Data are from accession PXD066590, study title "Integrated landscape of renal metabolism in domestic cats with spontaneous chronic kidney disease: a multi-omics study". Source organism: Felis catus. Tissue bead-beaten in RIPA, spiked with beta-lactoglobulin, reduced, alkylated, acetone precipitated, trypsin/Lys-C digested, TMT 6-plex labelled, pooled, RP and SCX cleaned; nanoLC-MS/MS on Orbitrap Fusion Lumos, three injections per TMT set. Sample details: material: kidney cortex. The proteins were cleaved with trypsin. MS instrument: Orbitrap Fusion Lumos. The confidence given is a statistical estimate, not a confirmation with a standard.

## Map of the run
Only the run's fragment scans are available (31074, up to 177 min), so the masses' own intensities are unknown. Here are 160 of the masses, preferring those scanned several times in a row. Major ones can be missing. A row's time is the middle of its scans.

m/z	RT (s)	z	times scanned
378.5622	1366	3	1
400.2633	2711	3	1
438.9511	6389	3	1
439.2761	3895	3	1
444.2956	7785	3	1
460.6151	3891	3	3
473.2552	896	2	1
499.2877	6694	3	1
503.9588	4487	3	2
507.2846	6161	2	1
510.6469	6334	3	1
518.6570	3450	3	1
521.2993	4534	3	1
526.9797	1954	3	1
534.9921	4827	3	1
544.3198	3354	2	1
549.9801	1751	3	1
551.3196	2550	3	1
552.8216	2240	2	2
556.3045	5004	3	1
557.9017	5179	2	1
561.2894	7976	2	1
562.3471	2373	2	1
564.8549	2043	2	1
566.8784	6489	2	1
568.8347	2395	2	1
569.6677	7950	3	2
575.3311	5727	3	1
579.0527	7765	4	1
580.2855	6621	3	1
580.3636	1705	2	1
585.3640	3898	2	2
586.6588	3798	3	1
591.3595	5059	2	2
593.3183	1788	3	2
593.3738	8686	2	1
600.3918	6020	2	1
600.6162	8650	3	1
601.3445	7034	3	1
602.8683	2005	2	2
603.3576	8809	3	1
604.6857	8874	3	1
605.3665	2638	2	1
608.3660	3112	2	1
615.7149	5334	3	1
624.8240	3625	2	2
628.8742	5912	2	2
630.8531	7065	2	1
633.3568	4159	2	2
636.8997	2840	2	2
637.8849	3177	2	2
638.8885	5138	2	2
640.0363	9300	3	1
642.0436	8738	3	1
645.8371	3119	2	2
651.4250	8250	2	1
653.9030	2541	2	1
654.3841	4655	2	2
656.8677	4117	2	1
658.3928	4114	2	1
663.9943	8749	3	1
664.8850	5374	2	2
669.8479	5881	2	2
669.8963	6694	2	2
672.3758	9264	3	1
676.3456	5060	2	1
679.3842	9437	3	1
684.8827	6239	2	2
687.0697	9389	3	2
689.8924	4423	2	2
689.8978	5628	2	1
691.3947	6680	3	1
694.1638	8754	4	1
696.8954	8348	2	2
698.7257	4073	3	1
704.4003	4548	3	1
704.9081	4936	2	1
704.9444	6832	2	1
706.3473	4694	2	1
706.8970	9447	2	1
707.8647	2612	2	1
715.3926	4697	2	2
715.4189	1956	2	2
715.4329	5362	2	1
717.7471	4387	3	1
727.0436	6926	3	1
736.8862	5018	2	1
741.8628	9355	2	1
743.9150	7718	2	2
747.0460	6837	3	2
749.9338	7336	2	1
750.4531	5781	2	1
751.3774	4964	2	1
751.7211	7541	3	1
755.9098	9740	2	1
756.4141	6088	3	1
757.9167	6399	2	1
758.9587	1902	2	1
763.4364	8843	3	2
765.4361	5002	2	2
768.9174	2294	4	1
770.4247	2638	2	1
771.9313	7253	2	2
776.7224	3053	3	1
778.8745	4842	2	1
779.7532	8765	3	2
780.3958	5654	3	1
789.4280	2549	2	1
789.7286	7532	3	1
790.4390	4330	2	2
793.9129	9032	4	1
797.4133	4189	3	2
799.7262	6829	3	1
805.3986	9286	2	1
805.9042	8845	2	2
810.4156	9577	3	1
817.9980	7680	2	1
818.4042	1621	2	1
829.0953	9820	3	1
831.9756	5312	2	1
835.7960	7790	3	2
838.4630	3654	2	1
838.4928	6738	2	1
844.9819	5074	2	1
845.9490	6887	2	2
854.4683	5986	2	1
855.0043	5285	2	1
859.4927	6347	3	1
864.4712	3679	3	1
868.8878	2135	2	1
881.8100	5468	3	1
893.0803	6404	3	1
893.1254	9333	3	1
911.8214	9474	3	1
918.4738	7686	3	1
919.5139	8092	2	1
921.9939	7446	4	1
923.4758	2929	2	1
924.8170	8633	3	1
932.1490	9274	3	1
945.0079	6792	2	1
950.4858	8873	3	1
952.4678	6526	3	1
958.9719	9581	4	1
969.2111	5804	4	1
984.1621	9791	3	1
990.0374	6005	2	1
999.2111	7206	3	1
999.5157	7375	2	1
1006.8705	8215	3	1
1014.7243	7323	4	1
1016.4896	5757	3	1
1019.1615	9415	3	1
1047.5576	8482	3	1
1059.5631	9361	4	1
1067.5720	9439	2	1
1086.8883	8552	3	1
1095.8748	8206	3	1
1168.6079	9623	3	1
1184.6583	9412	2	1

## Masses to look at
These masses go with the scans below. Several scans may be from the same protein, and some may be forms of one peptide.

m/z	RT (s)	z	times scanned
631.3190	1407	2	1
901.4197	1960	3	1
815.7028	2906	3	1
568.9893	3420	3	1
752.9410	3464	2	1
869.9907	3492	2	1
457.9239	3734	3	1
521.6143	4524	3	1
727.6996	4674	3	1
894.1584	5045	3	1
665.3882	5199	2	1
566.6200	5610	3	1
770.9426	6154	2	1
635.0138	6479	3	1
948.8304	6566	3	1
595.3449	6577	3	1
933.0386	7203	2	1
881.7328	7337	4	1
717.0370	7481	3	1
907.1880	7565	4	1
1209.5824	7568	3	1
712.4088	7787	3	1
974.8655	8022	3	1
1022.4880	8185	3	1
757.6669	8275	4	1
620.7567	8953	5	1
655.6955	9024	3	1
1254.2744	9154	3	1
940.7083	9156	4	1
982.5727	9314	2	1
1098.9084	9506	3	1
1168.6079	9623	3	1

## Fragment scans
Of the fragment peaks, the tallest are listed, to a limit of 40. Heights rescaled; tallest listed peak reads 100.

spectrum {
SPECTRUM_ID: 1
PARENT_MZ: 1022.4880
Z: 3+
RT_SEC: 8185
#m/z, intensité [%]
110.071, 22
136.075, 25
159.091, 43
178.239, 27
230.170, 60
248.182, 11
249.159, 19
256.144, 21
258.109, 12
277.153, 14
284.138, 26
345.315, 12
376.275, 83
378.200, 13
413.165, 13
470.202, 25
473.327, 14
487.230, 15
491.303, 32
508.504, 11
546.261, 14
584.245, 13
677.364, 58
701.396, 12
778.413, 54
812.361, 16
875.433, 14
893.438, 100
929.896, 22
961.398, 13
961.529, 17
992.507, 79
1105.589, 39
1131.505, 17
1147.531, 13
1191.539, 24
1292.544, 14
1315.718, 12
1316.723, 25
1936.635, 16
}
Fragment assignments: 893.438: y6, 376.275: y1, 992.507: y7, 230.170: cleaved tag, 677.364: y4, 778.413: y5, 159.091: W immonium, 1105.589: y8, 491.303: y2, 284.138: PW internal, 470.202: PWAD internal, 136.075: Y immonium, 1191.539: b10, 110.071: H immonium, 256.144: PW-CO internal, 249.159: a2, 277.153: b2, 875.433: y6-H2O, 378.200: b3, 584.245: PWADN internal
Putative IDs:
- YLTLTHSC[+57.0215]NTPWADNWLVDTGEDK[+229.1629] - fairly high
Protein: Dipeptidase (DPEP1, A0ABI7VQ74)

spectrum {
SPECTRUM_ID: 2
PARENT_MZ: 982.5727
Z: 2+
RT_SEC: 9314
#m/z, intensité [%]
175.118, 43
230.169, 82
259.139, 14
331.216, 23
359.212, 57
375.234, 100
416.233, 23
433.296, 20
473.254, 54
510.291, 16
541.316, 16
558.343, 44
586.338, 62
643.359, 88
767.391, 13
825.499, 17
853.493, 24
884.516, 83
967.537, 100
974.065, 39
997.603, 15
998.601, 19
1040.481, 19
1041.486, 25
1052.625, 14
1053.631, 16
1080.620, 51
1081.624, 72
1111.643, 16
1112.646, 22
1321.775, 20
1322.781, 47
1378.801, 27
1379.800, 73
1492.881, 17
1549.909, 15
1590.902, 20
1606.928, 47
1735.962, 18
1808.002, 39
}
Fragment assignments: 967.537: b8, 375.234: y3, 643.359: b5, 884.516: y8, 230.169: cleaved tag, 586.338: b4, 359.212: b1, 473.254: b3, 1080.620: b9, 558.343: a4, 175.118: y1, 1378.801: y13, 853.493: b7, 416.233: b2, 331.216: a1, 1112.646: y10+i, 1321.775: y12, 998.601: y9+i, 825.499: a7, 1111.643: y10, 1053.631: a9+i, 510.291: PLLAD internal, 997.603: y9, 259.139: y2-NH3, 1052.625: a9
Putative IDs:
- [+229.1629]-EGGLGPLNIPLLADVTR - high
Protein: Peroxiredoxin-2 (PRDX2, A0ABI8ARQ5)

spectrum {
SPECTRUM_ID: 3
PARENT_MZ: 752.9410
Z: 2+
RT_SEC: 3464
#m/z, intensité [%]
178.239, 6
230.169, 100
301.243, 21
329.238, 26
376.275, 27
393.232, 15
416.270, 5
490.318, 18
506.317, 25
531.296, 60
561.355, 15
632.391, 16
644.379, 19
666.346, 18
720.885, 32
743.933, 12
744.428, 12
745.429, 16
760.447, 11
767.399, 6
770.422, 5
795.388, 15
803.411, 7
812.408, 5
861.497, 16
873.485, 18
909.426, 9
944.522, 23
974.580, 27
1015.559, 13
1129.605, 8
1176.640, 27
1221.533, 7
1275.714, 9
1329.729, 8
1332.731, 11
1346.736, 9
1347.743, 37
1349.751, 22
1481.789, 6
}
Fragment assignments: 230.169: cleaved tag, 531.296: b3, 974.580: y7, 376.275: y1, 1176.640: y9, 329.238: b1, 944.522: b7, 301.243: a1, 644.379: b4, 873.485: b6, 490.318: y2, 632.391: y4, 861.497: y6, 745.429: b5, 561.355: y3, 1015.559: b8, 744.428: prec-NH3^2, 743.933: prec-H2O^2, 760.447: y5, 1129.605: b9, 416.270: b2
Putative IDs:
- [+229.1629]-VSDLTQAANK[+229.1629] - high
Protein: Desmin (DES, A0ABI7XZW9)

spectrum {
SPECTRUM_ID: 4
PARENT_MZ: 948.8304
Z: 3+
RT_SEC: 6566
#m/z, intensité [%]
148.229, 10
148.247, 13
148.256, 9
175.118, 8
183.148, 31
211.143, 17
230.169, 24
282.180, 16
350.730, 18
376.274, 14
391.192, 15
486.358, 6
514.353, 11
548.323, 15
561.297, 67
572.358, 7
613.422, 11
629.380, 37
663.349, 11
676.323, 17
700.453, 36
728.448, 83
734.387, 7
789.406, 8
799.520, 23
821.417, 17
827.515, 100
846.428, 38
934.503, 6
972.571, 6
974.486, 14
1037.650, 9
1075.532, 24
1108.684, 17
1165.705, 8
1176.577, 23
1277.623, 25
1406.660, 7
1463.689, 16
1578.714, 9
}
Fragment assignments: 827.515: b6, 728.448: b5, 561.297: y5, 846.428: y8, 629.380: b4, 700.453: a5, 183.148: PL-CO internal, 1277.623: y12, 1075.532: y10, 230.169: cleaved tag, 1176.577: y11, 799.520: a6, 211.143: PL internal, 1108.684: b9, 676.323: y6, 282.180: PLA internal, 1463.689: y14, 391.192: y3, 974.486: y9, 514.353: K[+229.1629]GV internal, 613.422: K[+229.1629]GVV internal, 1578.714: y15, 1037.650: b8, 789.406: y7, 175.118: y1, 1165.705: b10, 572.358: b3, 1406.660: y13
Putative IDs:
- VDK[+229.1629]GVVPLAGTDGETTTQGLDGLSER - high
Protein: Fructose-bisphosphate aldolase (ALDOC, A0ABI7ZFD5)

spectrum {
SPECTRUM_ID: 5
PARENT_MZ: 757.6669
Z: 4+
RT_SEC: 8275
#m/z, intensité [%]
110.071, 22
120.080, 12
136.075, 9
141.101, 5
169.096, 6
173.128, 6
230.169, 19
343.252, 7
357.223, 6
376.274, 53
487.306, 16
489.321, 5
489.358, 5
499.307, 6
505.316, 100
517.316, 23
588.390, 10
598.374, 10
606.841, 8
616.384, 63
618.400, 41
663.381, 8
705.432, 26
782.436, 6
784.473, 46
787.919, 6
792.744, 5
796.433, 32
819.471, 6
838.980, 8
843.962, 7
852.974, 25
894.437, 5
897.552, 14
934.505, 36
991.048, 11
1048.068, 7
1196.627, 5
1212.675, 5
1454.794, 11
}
Fragment assignments: 505.316: y2, 616.384: b4, 376.274: y1, 784.473: b6, 618.400: y3, 934.505: b15^2, 796.433: b13^2, 705.432: y4, 852.974: b14^2, 517.316: b3, 110.071: H immonium, 230.169: cleaved tag, 487.306: y2-H2O, 897.552: b7, 991.048: b16^2, 1454.794: b12, 588.390: a4, 598.374: b4-H2O, 136.075: Y immonium, 843.962: b14-H2O^2, 1048.068: b17^2, 343.252: b1, 169.096: PA internal, 787.919: b13-NH3^2, 499.307: b3-H2O, 819.471: y5, 1212.675: b10, 489.321: a3, 1196.627: b20-H2O^2, 141.101: PA-CO internal
Putative IDs:
- [+229.1629]-ISSVPAISNNLEHLYLNNNSIEK[+229.1629] - high
Protein: LRRNT domain-containing protein (PRELP, A0ABI7XYS0)

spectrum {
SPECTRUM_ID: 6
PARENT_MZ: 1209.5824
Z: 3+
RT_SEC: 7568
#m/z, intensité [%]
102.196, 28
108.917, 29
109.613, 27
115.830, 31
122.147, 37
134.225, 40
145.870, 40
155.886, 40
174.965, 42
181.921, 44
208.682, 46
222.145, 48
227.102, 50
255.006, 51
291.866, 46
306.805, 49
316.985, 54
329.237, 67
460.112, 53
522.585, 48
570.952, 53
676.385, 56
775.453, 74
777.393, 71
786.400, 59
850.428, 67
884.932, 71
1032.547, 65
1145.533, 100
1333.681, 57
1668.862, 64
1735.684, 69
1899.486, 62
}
Fragment assignments: 1145.533: y10, 775.453: b5, 884.932: b14-H2O^2, 777.393: b12-H2O^2, 329.237: b1, 850.428: b13^2, 1032.547: b7, 786.400: b12^2, 1333.681: b10, 676.385: b4
Putative IDs:
- [+229.1629]-VFEAVEQVSDHTQSPEEEPIPADQLQASC[+57.0215]R as its M+1 isotope - fairly high
Protein: Dipeptidase (DPEP1, A0ABI7VQ74)

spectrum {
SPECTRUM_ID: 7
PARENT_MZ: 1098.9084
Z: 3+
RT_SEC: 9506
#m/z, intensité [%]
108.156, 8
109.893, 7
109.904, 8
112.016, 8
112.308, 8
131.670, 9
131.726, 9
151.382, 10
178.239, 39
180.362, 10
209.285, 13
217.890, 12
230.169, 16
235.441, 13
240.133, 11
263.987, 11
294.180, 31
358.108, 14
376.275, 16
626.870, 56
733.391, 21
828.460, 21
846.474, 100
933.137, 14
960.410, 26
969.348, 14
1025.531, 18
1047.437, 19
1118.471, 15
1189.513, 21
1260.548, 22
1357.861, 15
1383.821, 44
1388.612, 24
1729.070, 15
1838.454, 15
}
Fragment assignments: 846.474: b6, 1383.821: b11, 960.410: y12, 1388.612: y18, 1260.548: y16, 733.391: b5, 828.460: b6-H2O, 1189.513: y15, 1047.437: y13, 230.169: cleaved tag, 1118.471: y14, 240.133: PAA internal
Putative IDs:
- [+229.1629]-SSLESIPLTLLPAAAAAAGAAAASGGEEGGGGAGGR - fairly high
Protein: Exocyst complex component 8 (EXOC8, A0ABI7XLJ6)

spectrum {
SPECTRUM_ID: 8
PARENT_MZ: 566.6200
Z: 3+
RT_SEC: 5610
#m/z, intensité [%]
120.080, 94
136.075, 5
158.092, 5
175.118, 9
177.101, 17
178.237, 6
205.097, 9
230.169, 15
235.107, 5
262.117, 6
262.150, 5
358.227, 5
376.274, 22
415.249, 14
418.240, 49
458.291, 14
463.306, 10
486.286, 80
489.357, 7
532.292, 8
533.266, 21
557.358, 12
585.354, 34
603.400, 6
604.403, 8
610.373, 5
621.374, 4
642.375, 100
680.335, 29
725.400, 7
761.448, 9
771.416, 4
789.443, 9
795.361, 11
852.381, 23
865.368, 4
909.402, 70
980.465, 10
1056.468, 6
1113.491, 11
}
Fragment assignments: 642.375: b6, 120.080: F immonium, 486.286: b4, 909.402: y9, 418.240: y4, 585.354: b5, 680.335: y6, 852.381: y8, 533.266: y5, 177.101: GF-CO internal, 230.169: cleaved tag, 415.249: b3, 458.291: a4, 557.358: a5, 795.361: y7, 1113.491: y11, 761.448: a7, 175.118: y1, 789.443: b7, 205.097: GF internal, 1056.468: y10, 262.117: GFG internal, 358.227: b2, 262.150: y2, 158.092: y1-NH3
Putative IDs:
- [+229.1629]-GAGAVGFGGDFDGVSR - high
Protein: Dipeptidase (DPEP1, A0ABI7VQ74)

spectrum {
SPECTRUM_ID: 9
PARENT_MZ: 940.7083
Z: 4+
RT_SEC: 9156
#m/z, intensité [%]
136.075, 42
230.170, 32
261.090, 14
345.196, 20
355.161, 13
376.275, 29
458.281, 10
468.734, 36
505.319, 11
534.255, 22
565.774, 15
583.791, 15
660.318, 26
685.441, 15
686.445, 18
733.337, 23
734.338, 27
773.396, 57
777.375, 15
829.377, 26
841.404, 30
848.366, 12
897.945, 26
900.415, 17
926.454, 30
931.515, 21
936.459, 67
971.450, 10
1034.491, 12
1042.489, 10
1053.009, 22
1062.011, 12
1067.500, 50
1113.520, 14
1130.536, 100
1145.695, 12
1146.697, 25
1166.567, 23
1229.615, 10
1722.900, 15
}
Fragment assignments: 136.075: Y immonium, 230.170: cleaved tag, 841.404: b12^2, 926.454: b14^2, 829.377: y9, 897.945: b13^2, 1053.009: b17-H2O^2, 345.196: b1, 900.415: y10, 777.375: b11^2, 1113.520: y13, 355.161: PEQ internal, 1062.011: b17^2, 1042.489: y12, 971.450: y11
Putative IDs:
- [+229.1629]-DYLGDFIEHYAQLGPSSPEQVAAAAAGAEEGGGPR - fairly high
Protein: Purine rich element binding protein B (PURB, A0ABI7XAG7)

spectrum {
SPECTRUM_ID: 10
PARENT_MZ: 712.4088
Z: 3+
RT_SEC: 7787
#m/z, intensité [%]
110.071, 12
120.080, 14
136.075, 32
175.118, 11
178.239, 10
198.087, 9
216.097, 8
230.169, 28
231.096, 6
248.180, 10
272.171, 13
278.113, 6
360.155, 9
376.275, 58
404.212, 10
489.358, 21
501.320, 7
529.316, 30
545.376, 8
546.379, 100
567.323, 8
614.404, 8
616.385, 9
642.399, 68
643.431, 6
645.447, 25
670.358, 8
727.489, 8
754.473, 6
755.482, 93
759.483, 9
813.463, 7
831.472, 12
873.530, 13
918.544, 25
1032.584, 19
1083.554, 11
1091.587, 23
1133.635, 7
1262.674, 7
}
Fragment assignments: 546.379: y3, 755.482: b5, 642.399: b4, 376.275: y1, 136.075: Y immonium, 529.316: b3, 230.169: cleaved tag, 645.447: y4, 918.544: b6, 489.358: y2, 1032.584: b7, 873.530: y6, 198.087: NT-H2O internal, 759.483: y5, 614.404: a4, 727.489: a5, 216.097: NT internal, 501.320: a3, 1133.635: b8, 1262.674: b9, 278.113: YN internal, 231.096: TE internal
Putative IDs:
- [+229.1629]-EGLLLYNTENNVGLK[+229.1629] - high
Protein: Tetraspanin 9 (TSPAN9, A0ABI7ZIY1)

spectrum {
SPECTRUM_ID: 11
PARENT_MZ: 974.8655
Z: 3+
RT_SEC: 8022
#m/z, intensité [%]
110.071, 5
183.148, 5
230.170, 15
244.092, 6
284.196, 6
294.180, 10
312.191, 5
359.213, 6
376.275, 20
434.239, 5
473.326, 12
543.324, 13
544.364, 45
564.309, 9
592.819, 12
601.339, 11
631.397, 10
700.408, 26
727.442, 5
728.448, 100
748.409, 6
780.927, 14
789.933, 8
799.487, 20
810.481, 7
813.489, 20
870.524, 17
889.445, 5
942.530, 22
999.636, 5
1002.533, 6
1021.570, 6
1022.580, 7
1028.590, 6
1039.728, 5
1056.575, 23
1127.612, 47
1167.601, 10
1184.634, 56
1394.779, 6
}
Fragment assignments: 728.448: y5, 1184.634: b9, 1127.612: b8, 544.364: y3, 700.408: b4, 1056.575: b7, 942.530: b6, 813.489: b5, 799.487: y6, 376.275: y1, 870.524: y7, 230.170: cleaved tag, 592.819: y11^2, 601.339: b3, 294.180: PLT-H2O internal, 631.397: y4, 1167.601: b9-NH3, 564.309: y10^2, 1394.779: b11, 359.213: b1, 244.092: EN internal, 312.191: PLT internal
Putative IDs:
- [+229.1629]-EIEVLENAGPLTTAAGEGAAAPSPAK[+229.1629] - high
Protein: Paralemmin-1 (PALM, A0ABI8A3Z7)

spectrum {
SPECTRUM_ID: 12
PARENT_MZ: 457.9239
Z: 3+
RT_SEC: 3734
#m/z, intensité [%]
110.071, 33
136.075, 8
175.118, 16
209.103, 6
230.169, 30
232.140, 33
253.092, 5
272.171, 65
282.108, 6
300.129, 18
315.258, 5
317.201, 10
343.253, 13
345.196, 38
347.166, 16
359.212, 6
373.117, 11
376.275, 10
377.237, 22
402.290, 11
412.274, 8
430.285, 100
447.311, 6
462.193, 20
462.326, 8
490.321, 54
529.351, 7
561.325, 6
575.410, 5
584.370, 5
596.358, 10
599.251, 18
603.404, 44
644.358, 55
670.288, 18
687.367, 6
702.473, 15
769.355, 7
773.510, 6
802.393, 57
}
Fragment assignments: 490.321: b2, 603.404: b3, 232.140: y2, 110.071: H immonium, 230.169: cleaved tag, 377.237: b1, 462.193: y4, 300.129: y5^2, 670.288: y6, 599.251: y5, 347.166: y3, 175.118: y1, 702.473: b4, 462.326: a2, 769.355: y7, 773.510: b5, 209.103: AH internal, 575.410: a3, 253.092: HD internal
Putative IDs:
- [+229.1629]-FLIVAHDDGR - high
Protein: Fascin (FSCN1, A0ABI7WIB9)

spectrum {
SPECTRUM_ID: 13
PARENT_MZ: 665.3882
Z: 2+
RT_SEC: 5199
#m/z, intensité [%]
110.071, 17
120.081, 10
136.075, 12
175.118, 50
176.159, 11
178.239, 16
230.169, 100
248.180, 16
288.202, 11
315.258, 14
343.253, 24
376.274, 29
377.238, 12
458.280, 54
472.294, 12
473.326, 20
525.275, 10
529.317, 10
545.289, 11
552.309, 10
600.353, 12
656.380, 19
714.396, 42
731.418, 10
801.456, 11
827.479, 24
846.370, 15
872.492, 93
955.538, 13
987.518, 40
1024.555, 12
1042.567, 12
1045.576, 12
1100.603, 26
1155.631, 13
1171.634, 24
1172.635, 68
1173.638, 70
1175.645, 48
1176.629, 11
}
Fragment assignments: 230.169: cleaved tag, 872.492: y9, 458.280: b2, 175.118: y1, 714.396: b6, 987.518: y10, 827.479: b7, 343.253: b1, 656.380: prec-H2O^2, 315.258: a1, 955.538: b8, 1024.555: b9-H2O, 1042.567: b9, 600.353: b4, 801.456: y8, 288.202: y2, 529.317: b3
Putative IDs:
- [+229.1629]-LDAAGGLQSLR - high
Protein: Aspartate dehydrogenase domain-containing protein (A0ABI8AL06)

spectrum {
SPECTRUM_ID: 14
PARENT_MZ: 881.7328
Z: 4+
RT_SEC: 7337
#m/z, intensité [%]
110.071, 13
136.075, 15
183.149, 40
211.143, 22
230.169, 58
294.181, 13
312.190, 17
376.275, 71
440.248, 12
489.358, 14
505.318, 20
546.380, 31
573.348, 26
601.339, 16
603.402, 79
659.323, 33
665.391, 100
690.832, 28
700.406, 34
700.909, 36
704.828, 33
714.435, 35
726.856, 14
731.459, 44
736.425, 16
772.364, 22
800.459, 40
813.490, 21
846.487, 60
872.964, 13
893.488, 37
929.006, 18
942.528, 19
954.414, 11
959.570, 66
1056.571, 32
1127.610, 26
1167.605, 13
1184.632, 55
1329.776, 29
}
Compared with scan 11, this peptide measures about 601.33 Da heavier. Shared peaks include scan 11's b3, b4, b5, b6, b7, b8, b9 and y1. Moved by the same mass, divided by the ion's charge: scan 11's y5 to 1329.776 (y8 here), y11^2 to 893.488 (y14^2 here).
Fragment assignments: 665.391: y8^2, 376.275: y1, 230.169: cleaved tag, 1184.632: b9, 800.459: y12^2, 183.149: PL-CO internal, 893.488: y14^2, 700.909: y9^2, 700.406: b4, 1056.571: b7, 1329.776: y8, 573.348: y6^2, 1127.610: b8, 211.143: PL internal, 813.490: b5, 505.318: y2, 942.528: b6, 929.006: y15^2, 312.190: PLT internal, 601.339: b3, 736.425: y10^2, 294.181: PLT-H2O internal, 1167.605: b9-NH3
Putative IDs:
- [+229.1629]-EIEVLENAGPLTTAAGEGAAAPSPAK[+229.1629]DEK[+229.1629] - high
Protein: Paralemmin-1 (PALM, A0ABI8A3Z7)

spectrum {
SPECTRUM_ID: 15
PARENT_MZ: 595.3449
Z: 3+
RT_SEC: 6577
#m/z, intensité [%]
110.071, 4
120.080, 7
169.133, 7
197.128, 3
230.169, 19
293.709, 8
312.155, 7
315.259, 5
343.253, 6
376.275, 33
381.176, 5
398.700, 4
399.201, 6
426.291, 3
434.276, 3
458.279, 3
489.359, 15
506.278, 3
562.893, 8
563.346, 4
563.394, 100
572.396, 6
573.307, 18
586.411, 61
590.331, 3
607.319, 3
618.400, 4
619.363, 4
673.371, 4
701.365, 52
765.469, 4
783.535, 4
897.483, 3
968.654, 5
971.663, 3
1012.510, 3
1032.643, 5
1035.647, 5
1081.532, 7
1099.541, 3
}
Fragment assignments: 586.411: y3, 701.365: b4, 376.275: y1, 230.169: cleaved tag, 573.307: b3, 489.359: y2, 293.709: y3^2, 1081.532: b8-H2O, 169.133: PV-CO internal, 312.155: PVD internal, 673.371: a4, 897.483: b6, 1012.510: b7, 197.128: PV internal, 458.279: b2, 1099.541: b8
Putative IDs:
- [+229.1629]-DLDQPVDSVPLK[+229.1629] - high
Protein: Cadherin domain-containing protein (CDH16, A0ABI7W4K3)

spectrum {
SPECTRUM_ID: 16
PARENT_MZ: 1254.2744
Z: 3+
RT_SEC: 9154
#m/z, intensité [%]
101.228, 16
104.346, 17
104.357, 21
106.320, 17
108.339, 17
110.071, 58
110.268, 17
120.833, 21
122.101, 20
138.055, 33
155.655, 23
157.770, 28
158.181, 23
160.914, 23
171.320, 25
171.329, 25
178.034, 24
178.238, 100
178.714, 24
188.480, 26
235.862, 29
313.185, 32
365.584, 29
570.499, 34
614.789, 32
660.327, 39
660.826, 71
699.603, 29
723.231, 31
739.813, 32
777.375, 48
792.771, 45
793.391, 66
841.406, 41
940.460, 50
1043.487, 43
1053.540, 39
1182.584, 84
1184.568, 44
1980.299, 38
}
Fragment assignments: 1182.584: b8, 660.826: b9^2+i, 793.391: b5, 110.071: H immonium, 940.460: b6, 777.375: b11^2, 1184.568: y14, 841.406: b12^2, 1053.540: b7, 660.327: b9^2, 313.185: AQL internal
Putative IDs:
- [+229.1629]-DYLGDFIEHYAQLGPSSPEQVAAAAAGAEEGGGPR as its M+1 isotope - low
Protein: Purine rich element binding protein B (PURB, A0ABI7XAG7), if the peptide is right

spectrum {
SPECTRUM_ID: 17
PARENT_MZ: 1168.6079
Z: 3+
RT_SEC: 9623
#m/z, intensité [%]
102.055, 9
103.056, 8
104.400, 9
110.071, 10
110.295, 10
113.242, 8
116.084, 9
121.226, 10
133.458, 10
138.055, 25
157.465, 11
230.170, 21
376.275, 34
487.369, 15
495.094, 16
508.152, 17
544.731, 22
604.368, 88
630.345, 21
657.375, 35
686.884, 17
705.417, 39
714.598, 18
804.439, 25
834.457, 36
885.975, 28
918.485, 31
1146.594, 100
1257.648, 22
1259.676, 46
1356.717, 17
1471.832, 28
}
Fragment assignments: none
Putative IDs: unidentified

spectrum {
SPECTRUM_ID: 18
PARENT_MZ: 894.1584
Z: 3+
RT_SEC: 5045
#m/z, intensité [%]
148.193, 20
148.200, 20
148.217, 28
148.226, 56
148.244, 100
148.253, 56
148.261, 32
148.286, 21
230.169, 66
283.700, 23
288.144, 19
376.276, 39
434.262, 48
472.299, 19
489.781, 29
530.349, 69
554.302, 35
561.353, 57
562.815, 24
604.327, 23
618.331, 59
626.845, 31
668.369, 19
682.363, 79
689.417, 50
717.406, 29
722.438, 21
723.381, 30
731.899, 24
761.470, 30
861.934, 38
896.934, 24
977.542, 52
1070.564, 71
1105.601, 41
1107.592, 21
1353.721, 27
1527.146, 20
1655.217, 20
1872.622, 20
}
Fragment assignments: 682.363: b9^2, 230.169: cleaved tag, 618.331: b8^2, 561.353: y3, 977.542: y7, 1105.601: y8, 376.276: y1, 554.302: b7^2, 723.381: b10-NH3^2, 761.470: y5, 489.781: b6^2, 731.899: b10^2, 722.438: b4, 1107.592: b7, 472.299: b2
Putative IDs:
- [+229.1629]-LELHQQEQQVLQTDTVNAK[+229.1629] - high
Protein: Transmembrane and coiled-coil domain family 3 (TMCC3, A0ABI7ZSM0)

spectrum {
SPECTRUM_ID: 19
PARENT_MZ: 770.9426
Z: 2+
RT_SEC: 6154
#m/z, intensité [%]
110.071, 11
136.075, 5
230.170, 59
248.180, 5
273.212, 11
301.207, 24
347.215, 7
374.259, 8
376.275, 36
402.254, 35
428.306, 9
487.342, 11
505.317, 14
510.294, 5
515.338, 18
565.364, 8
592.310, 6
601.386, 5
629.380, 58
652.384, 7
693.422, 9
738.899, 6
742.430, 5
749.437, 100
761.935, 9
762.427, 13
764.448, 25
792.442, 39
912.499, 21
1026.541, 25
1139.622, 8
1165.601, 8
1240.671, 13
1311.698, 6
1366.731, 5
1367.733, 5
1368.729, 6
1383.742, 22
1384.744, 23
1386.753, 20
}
Fragment assignments: 749.437: y4, 230.170: cleaved tag, 629.380: b4, 792.442: b5, 376.275: y1, 402.254: b2, 1026.541: y6, 764.448: a5, 301.207: b1, 912.499: y5, 515.338: b3, 505.317: y2, 762.427: prec-NH3^2, 1240.671: y8, 273.212: a1, 487.342: a3, 761.935: prec-H2O^2, 1139.622: y7, 374.259: a2, 1165.601: b8, 652.384: y3, 136.075: Y immonium, 601.386: a4
Putative IDs:
- [+229.1629]-ATINYPFEK[+229.1629] - high
Protein: NADH dehydrogenase [ubiquinone] iron-sulfur protein 8, mitochondrial (NDUFS8, A0ABI8AIX6)

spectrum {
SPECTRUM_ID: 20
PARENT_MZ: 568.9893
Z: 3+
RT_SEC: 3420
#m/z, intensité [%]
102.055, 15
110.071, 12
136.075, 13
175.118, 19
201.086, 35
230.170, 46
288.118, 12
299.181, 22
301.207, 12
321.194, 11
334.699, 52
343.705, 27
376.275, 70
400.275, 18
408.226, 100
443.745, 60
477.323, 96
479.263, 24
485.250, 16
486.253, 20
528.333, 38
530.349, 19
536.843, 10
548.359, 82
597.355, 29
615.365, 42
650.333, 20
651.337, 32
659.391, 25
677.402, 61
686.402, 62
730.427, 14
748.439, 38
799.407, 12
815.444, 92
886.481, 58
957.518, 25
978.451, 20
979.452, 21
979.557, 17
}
Fragment assignments: 477.323: y2, 815.444: b6, 548.359: y3, 376.275: y1, 686.402: b5, 677.402: y4, 886.481: b7, 230.170: cleaved tag, 615.365: b4, 528.333: b3, 748.439: y5, 201.086: AE internal, 597.355: b4-H2O, 957.518: b8, 659.391: y4-H2O, 530.349: y3-H2O, 400.275: b2, 102.055: E immonium, 730.427: y5-H2O, 288.118: SAE internal, 301.207: b1
Putative IDs:
- [+229.1629]-AVQSAEAAAEATK[+229.1629] - high
Protein: Triokinase/FMN cyclase (TKFC, A0ABI8ABE6)

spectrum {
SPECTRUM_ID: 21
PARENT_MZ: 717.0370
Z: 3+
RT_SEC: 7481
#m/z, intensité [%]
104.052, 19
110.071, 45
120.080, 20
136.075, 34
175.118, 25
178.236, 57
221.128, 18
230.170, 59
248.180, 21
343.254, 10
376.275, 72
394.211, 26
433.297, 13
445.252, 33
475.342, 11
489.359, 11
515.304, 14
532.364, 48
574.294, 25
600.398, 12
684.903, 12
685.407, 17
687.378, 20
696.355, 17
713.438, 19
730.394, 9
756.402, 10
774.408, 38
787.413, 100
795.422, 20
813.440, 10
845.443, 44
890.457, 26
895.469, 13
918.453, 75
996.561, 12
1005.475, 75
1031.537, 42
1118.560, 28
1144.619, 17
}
Fragment assignments: 787.413: b6, 918.453: b7, 1005.475: y9, 230.170: cleaved tag, 845.443: y8, 1031.537: b8, 774.408: y7, 445.252: y4, 1118.560: y10, 890.457: a7, 574.294: y5, 175.118: y1, 687.378: y6, 104.052: M immonium, 1144.619: b9, 515.304: b3, 756.402: y7-H2O, 730.394: b5
Putative IDs:
- [+229.1629]-GVESQGMLLC[+57.0215]ASLEGVNR - high
Protein: Tyrosine--tRNA ligase (YARS1, A0ABI8AN20)

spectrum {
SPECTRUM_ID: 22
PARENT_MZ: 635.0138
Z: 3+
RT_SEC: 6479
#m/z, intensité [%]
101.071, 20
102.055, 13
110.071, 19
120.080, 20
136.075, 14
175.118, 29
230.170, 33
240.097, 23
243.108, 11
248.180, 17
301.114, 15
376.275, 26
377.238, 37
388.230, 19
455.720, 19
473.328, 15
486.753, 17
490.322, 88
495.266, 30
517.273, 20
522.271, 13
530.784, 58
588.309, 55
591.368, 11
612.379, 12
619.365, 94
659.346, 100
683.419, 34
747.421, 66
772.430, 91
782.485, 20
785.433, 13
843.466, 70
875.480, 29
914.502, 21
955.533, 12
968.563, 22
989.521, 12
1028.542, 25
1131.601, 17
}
Fragment assignments: 659.346: y6, 619.365: b3, 772.430: y7, 490.322: b2, 843.466: y8, 747.421: b4, 588.309: y5, 377.238: b1, 230.170: cleaved tag, 875.480: b5, 175.118: y1, 1028.542: y10, 914.502: y9, 120.080: F immonium, 101.071: Q immonium, 517.273: y4, 388.230: y3, 1131.601: b8, 102.055: E immonium, 989.521: b6, 243.108: QN internal, 591.368: a3
Putative IDs:
- [+229.1629]-FLEQQNAALAAEVNR - high
Protein: Desmin (DES, A0ABI7XZW9)

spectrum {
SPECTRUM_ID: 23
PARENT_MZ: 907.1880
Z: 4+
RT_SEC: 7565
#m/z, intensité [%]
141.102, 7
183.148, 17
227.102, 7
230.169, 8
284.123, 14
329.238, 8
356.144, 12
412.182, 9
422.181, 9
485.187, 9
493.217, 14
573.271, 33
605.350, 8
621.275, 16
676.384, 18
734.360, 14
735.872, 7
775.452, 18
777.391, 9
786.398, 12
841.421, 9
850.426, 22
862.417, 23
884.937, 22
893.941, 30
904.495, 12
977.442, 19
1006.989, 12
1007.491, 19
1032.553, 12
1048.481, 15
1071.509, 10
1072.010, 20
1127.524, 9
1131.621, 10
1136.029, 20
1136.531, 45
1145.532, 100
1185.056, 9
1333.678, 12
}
Fragment assignments: 1145.532: y10, 1136.531: b18^2+i, 573.271: y10^2, 893.941: b14^2, 862.417: y7, 884.937: b14-H2O^2, 850.426: b13^2, 1136.029: b18^2, 1072.010: b17^2+i, 1007.491: b16^2+i, 977.442: y8, 676.384: b4, 775.452: b5, 621.275: y5, 1048.481: y9, 284.123: PAD internal, 734.360: y6, 493.217: y4, 904.495: b6, 786.398: b12^2, 1006.989: b16^2, 1032.553: b7, 356.144: PEE internal, 1333.678: b10, 1131.621: b8, 1071.509: b17^2, 412.182: PADQ internal, 1127.524: y10-H2O, 422.181: y3, 485.187: PEEE internal, 841.421: b13-H2O^2, 777.391: b12-H2O^2, 605.350: b3, 329.238: b1, 230.169: cleaved tag, 735.872: b11^2, 227.102: PE internal
Putative IDs:
- [+229.1629]-VFEAVEQVSDHTQSPEEEPIPADQLQASC[+57.0215]R - high
Protein: Dipeptidase (DPEP1, A0ABI7VQ74)

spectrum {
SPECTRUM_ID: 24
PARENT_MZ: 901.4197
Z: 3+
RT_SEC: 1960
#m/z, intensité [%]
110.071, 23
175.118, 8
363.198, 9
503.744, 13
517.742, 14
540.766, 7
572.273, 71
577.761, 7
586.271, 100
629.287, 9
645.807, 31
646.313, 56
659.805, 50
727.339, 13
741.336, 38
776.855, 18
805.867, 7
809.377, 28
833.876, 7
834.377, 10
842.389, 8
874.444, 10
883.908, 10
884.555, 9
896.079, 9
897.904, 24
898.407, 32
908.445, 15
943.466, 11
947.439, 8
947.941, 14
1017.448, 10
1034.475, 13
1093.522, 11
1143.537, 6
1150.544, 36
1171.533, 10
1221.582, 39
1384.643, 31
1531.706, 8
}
Fragment assignments: 586.271: b7^2, 646.313: y6, 659.805: b8^2, 1221.582: y12, 741.336: b9^2, 1150.544: y11, 898.407: b13^2+i, 1384.643: y13, 809.377: y7, 897.904: b13^2, 110.071: H immonium, 776.855: b10^2, 908.445: y8, 947.941: b14^2+i, 517.742: b6^2, 1034.475: b6, 1093.522: y10, 1017.448: b6-NH3, 1171.533: b7, 874.444: b5, 834.377: b12^2+i, 629.287: y6-NH3, 363.198: y3, 947.439: b14^2, 1531.706: y14, 175.118: y1, 833.876: b12^2, 577.761: b7-NH3^2, 1143.537: a7
Putative IDs:
- [+229.1629]-TREEEC[+57.0215]HFYAGGQVYPGETSR - high
Protein: thioredoxin-dependent peroxiredoxin (PRDX4, A0ABI7W0Z5)

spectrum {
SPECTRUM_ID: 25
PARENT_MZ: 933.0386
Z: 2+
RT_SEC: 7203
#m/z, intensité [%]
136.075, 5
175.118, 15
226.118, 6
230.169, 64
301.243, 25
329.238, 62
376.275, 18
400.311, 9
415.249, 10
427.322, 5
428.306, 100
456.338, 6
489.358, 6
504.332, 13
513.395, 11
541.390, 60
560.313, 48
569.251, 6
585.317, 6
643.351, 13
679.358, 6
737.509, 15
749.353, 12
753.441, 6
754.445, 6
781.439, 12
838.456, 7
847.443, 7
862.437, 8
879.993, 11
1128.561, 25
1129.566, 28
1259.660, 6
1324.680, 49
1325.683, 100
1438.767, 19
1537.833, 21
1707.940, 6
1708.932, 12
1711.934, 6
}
Fragment assignments: 428.306: b2, 230.169: cleaved tag, 329.238: b1, 541.390: b3, 1324.680: y13, 560.313: y5, 1129.566: y11+i, 301.243: a1, 1128.561: y11, 737.509: b5, 175.118: y1, 513.395: a3, 400.311: a2, 569.251: PAGVED internal, 226.118: PAG internal
Putative IDs:
- [+229.1629]-VVIPVPAGVEDGQTVR - fairly high
Protein: DnaJ heat shock protein family (Hsp40) member A3 (DNAJA3, A0ABI7WH61)

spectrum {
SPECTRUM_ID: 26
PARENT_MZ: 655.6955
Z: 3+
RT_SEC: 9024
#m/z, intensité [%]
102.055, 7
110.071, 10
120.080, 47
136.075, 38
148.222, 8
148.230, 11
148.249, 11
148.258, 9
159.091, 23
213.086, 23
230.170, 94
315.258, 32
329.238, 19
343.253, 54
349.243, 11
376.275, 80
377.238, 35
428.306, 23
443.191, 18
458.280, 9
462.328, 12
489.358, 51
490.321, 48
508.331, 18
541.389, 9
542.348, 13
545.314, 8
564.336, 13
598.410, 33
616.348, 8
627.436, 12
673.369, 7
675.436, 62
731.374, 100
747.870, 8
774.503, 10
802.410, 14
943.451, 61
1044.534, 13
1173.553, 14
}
Fragment assignments: 731.374: b5, 230.170: cleaved tag, 376.275: y1, 675.436: y3, 943.451: b7, 343.253: b1, 489.358: y2, 120.080: F immonium, 315.258: a1, 159.091: W immonium, 213.086: DP internal, 1173.553: b9-H2O, 774.503: y4, 458.280: b2, 545.314: b3, 616.348: b4
Putative IDs:
- [+229.1629]-LDSADPDFTVWIK[+229.1629] - high
Protein: SGT1 homolog, MIS12 kinetochore complex assembly cochaperone (SUGT1, A0ABI7YR46)

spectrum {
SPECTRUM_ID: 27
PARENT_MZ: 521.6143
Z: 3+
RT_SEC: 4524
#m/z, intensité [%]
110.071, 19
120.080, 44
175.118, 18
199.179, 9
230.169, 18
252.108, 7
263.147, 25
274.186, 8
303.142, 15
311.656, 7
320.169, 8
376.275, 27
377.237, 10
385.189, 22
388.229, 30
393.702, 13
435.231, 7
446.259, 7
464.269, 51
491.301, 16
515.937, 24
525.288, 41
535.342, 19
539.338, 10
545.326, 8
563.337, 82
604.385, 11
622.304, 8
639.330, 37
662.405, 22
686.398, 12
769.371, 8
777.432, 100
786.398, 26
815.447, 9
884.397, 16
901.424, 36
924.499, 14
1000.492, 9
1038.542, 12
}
Fragment assignments: 777.432: b5, 563.337: b3, 464.269: b2, 120.080: F immonium, 525.288: y4, 639.330: y5, 901.424: y7, 388.229: y3, 786.398: y6, 263.147: y4^2, 515.937: prec-NH3^3, 662.405: b4, 385.189: y6-NH3^2, 535.342: a3, 110.071: H immonium, 175.118: y1, 230.169: cleaved tag, 884.397: y7-NH3, 924.499: b6, 393.702: y6^2, 1038.542: b7, 377.237: b1, 1000.492: y8, 622.304: y5-NH3, 545.326: b3-H2O, 769.371: y6-NH3, 274.186: y2, 320.169: y5^2, 252.108: NH internal, 446.259: b2-H2O, 311.656: y5-NH3^2
Putative IDs:
- [+229.1629]-FSVVDFNHNVR - high
Protein: Inter-alpha-trypsin inhibitor heavy chain 2 (ITIH2, A0ABI7Y5K4)

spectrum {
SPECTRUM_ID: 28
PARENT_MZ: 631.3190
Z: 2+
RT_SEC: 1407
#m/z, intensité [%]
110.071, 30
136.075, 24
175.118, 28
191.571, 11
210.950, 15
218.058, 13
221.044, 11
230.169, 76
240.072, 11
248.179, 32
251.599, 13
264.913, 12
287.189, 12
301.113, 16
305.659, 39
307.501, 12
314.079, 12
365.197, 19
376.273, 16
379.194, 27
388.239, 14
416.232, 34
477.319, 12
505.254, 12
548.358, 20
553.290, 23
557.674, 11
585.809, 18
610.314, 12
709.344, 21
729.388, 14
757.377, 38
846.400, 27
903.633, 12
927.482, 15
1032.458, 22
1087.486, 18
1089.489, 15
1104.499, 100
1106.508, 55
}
Fragment assignments: 230.169: cleaved tag, 305.659: b4^2, 757.377: b5, 416.232: b2, 110.071: H immonium, 175.118: y1, 379.194: b5^2, 846.400: y7, 553.290: b3, 709.344: y6, 927.482: b7, 729.388: a5, 388.239: a2, 287.189: b1, 505.254: y4, 610.314: b4
Putative IDs:
- [+229.1629]-GEHGFIGC[+57.0215]R - high
Protein: Fascin (FSCN1, A0ABI7WIB9)

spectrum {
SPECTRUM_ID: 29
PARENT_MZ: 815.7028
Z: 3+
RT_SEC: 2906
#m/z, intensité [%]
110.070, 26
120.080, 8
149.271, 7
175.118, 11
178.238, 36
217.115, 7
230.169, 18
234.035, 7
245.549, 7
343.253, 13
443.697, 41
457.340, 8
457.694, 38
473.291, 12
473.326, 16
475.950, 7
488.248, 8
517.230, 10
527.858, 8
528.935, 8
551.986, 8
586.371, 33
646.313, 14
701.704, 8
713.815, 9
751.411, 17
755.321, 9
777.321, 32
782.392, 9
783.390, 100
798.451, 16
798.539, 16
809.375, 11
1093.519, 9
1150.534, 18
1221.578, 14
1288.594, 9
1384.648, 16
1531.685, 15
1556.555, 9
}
Against scan 24, the neutral mass is about 257.15 Da lighter. Recurring here: scan 24's y1, y6, y7, y10, y11, y12, y13 and y14. Moved by the same mass, divided by the ion's charge: scan 24's b6 to 777.321 (b4 here), b7^2 to 457.694 (b5^2 here).
Fragment assignments: 457.694: b5^2, 777.321: b4, 110.070: H immonium, 1150.534: y11, 230.169: cleaved tag, 1384.648: y13, 1531.685: y14, 646.313: y6, 1221.578: y12, 175.118: y1, 809.375: y7, 1093.519: y10, 120.080: F immonium, 488.248: b2
Putative IDs:
- [+229.1629]-EEEC[+57.0215]HFYAGGQVYPGETSR - high
Protein: thioredoxin-dependent peroxiredoxin (PRDX4, A0ABI7W0Z5)

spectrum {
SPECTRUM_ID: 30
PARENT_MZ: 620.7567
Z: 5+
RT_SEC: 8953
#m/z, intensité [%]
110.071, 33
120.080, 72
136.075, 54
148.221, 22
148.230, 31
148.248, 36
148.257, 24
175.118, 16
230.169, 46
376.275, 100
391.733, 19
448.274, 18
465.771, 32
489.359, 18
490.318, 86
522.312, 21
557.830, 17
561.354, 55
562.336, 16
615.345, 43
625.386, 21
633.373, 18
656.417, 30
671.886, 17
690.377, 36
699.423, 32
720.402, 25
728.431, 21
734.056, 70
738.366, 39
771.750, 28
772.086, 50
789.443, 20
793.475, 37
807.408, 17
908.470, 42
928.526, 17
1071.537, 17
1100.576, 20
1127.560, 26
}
Fragment assignments: 376.275: y1, 490.318: y2, 734.056: b17^3, 561.354: y3, 772.086: b18^3+i, 230.169: cleaved tag, 615.345: b9^2, 793.475: b5, 110.071: H immonium, 465.771: b6^2, 656.417: b4, 771.750: b18^3, 728.431: b11^2, 522.312: b7^2, 1100.576: b17^2, 557.830: b8^2, 671.886: b10^2
Putative IDs:
- [+229.1629]-AEIIHHLADLLTDQRDEILLANK[+229.1629] - high
Protein: Delta-1-pyrroline-5-carboxylate synthase (ALDH18A1, A0ABI7WVH9)

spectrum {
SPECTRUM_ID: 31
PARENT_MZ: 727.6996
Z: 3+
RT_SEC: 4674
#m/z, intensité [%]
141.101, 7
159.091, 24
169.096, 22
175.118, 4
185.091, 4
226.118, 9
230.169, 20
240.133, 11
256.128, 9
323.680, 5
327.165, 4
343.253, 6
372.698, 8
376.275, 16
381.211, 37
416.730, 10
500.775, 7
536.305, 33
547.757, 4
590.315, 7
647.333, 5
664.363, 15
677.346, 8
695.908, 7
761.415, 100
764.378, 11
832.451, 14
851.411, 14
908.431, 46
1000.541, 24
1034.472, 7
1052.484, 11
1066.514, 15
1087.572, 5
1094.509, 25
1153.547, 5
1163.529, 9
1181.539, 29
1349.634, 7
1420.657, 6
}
Fragment assignments: 761.415: y4, 908.431: b7, 381.211: y4^2, 536.305: y2, 1181.539: b9, 1094.509: b8, 1000.541: y7, 159.091: W immonium, 169.096: PA internal, 230.169: cleaved tag, 376.275: y1, 1066.514: a8, 664.363: y3, 832.451: y5, 851.411: b6, 764.378: b5, 240.133: PAA internal, 416.730: y5^2, 256.128: SPA internal, 1163.529: b9-H2O, 226.118: PQ internal, 677.346: b4, 372.698: y4-NH3^2, 141.101: PA-CO internal, 500.775: y7^2, 1349.634: b11, 590.315: b3, 1420.657: b12, 343.253: b1, 1087.572: y8, 1153.547: a9, 647.333: y3-NH3, 185.091: SP internal, 327.165: SPAA internal
Putative IDs:
- [+229.1629]-LSC[+57.0215]SSSGWSPAAPQC[+57.0215]K[+229.1629] - high
Protein: Sushi domain-containing protein (A0ABI7W889)

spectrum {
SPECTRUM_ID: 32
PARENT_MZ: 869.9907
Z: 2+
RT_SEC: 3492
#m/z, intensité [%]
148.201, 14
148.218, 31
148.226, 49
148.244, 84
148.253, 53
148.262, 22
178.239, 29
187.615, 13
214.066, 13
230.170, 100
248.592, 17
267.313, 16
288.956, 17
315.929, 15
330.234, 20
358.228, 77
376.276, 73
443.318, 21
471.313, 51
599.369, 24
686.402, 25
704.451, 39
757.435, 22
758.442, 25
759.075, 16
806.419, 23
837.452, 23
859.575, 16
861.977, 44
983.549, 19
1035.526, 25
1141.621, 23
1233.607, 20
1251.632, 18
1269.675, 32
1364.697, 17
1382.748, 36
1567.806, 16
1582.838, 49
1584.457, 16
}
Fragment assignments: 230.170: cleaved tag, 358.228: b1, 376.276: y1, 471.313: b2, 704.451: y4, 1035.526: b7, 686.402: b4, 599.369: b3, 757.435: b5, 443.318: a2, 1233.607: b9-NH3, 330.234: a1, 1251.632: y9-NH3
Putative IDs:
- [+229.1629]-QIQSAYDNTIK[+229.1629] - high
Protein: a variant or close relative of glucuronosyltransferase (UGT3A2, A0ABI7Y1P7)

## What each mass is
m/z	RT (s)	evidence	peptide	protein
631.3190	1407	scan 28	[+229.1629]-GEHGFIGC[+57.0215]R	FSCN1
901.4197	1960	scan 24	[+229.1629]-TREEEC[+57.0215]HFYAGGQVYPGETSR	PRDX4
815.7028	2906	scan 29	[+229.1629]-EEEC[+57.0215]HFYAGGQVYPGETSR	PRDX4
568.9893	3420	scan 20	[+229.1629]-AVQSAEAAAEATK[+229.1629]	TKFC
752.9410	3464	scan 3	[+229.1629]-VSDLTQAANK[+229.1629]	DES
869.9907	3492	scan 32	[+229.1629]-QIQSAYDNTIK[+229.1629]	a variant or close relative of UGT3A2
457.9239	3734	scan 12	[+229.1629]-FLIVAHDDGR	FSCN1
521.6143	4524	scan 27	[+229.1629]-FSVVDFNHNVR	ITIH2
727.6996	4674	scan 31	[+229.1629]-LSC[+57.0215]SSSGWSPAAPQC[+57.0215]K[+229.1629]	Sushi domain-containing protein (A0ABI7W889)
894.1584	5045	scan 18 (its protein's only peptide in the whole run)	[+229.1629]-LELHQQEQQVLQTDTVNAK[+229.1629]	TMCC3 (rests on one peptide)
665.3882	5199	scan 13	[+229.1629]-LDAAGGLQSLR	Aspartate dehydrogenase domain-containing protein (A0ABI8AL06)
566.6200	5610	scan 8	[+229.1629]-GAGAVGFGGDFDGVSR	DPEP1
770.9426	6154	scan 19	[+229.1629]-ATINYPFEK[+229.1629]	NDUFS8
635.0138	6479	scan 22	[+229.1629]-FLEQQNAALAAEVNR	DES
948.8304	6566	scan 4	VDK[+229.1629]GVVPLAGTDGETTTQGLDGLSER	ALDOC
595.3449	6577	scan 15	[+229.1629]-DLDQPVDSVPLK[+229.1629]	CDH16
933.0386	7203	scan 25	[+229.1629]-VVIPVPAGVEDGQTVR	DNAJA3
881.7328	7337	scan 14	[+229.1629]-EIEVLENAGPLTTAAGEGAAAPSPAK[+229.1629]DEK[+229.1629]	PALM
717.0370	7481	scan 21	[+229.1629]-GVESQGMLLC[+57.0215]ASLEGVNR	YARS1
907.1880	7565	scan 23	[+229.1629]-VFEAVEQVSDHTQSPEEEPIPADQLQASC[+57.0215]R	DPEP1
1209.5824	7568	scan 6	[+229.1629]-VFEAVEQVSDHTQSPEEEPIPADQLQASC[+57.0215]R as its M+1 isotope	DPEP1
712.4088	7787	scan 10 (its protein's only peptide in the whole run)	[+229.1629]-EGLLLYNTENNVGLK[+229.1629]	TSPAN9 (rests on one peptide)
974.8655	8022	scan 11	[+229.1629]-EIEVLENAGPLTTAAGEGAAAPSPAK[+229.1629]	PALM
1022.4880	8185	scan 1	YLTLTHSC[+57.0215]NTPWADNWLVDTGEDK[+229.1629]	DPEP1
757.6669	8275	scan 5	[+229.1629]-ISSVPAISNNLEHLYLNNNSIEK[+229.1629]	PRELP
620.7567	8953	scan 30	[+229.1629]-AEIIHHLADLLTDQRDEILLANK[+229.1629]	ALDH18A1
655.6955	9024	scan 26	[+229.1629]-LDSADPDFTVWIK[+229.1629]	SUGT1
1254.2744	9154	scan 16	[+229.1629]-DYLGDFIEHYAQLGPSSPEQVAAAAAGAEEGGGPR as its M+1 isotope (uncertain)	PURB, if the peptide is right
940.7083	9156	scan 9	[+229.1629]-DYLGDFIEHYAQLGPSSPEQVAAAAAGAEEGGGPR	PURB
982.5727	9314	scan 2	[+229.1629]-EGGLGPLNIPLLADVTR	PRDX2
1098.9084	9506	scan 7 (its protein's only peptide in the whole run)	[+229.1629]-SSLESIPLTLLPAAAAAAGAAAASGGEEGGGGAGGR	EXOC8 (rests on one peptide)
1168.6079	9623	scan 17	unlabelled	-

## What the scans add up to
- Scans 1, 6, 8 and 23: 3 peptides of Dipeptidase (DPEP1, A0ABI7VQ74). These scans cover residues 218-241, 350-365 and 404-433 of its 465 residues.
- Scans 3 and 22: 2 peptides of Desmin (DES, A0ABI7XZW9). These scans cover residues 172-186 and 344-353 of its 514 residues.
- Scans 11 and 14: 2 peptides of Paralemmin-1 (PALM, A0ABI8A3Z7). These scans cover residues 133-161 of its 438 residues.
- Scans 12 and 28: 2 peptides of Fascin (FSCN1, A0ABI7WIB9). These scans cover residues 91-100 and 366-374 of its 469 residues.
- Scans 24 and 29: 2 peptides of thioredoxin-dependent peroxiredoxin (PRDX4, A0ABI7W0Z5). These scans cover residues 81-101 of its 306 residues.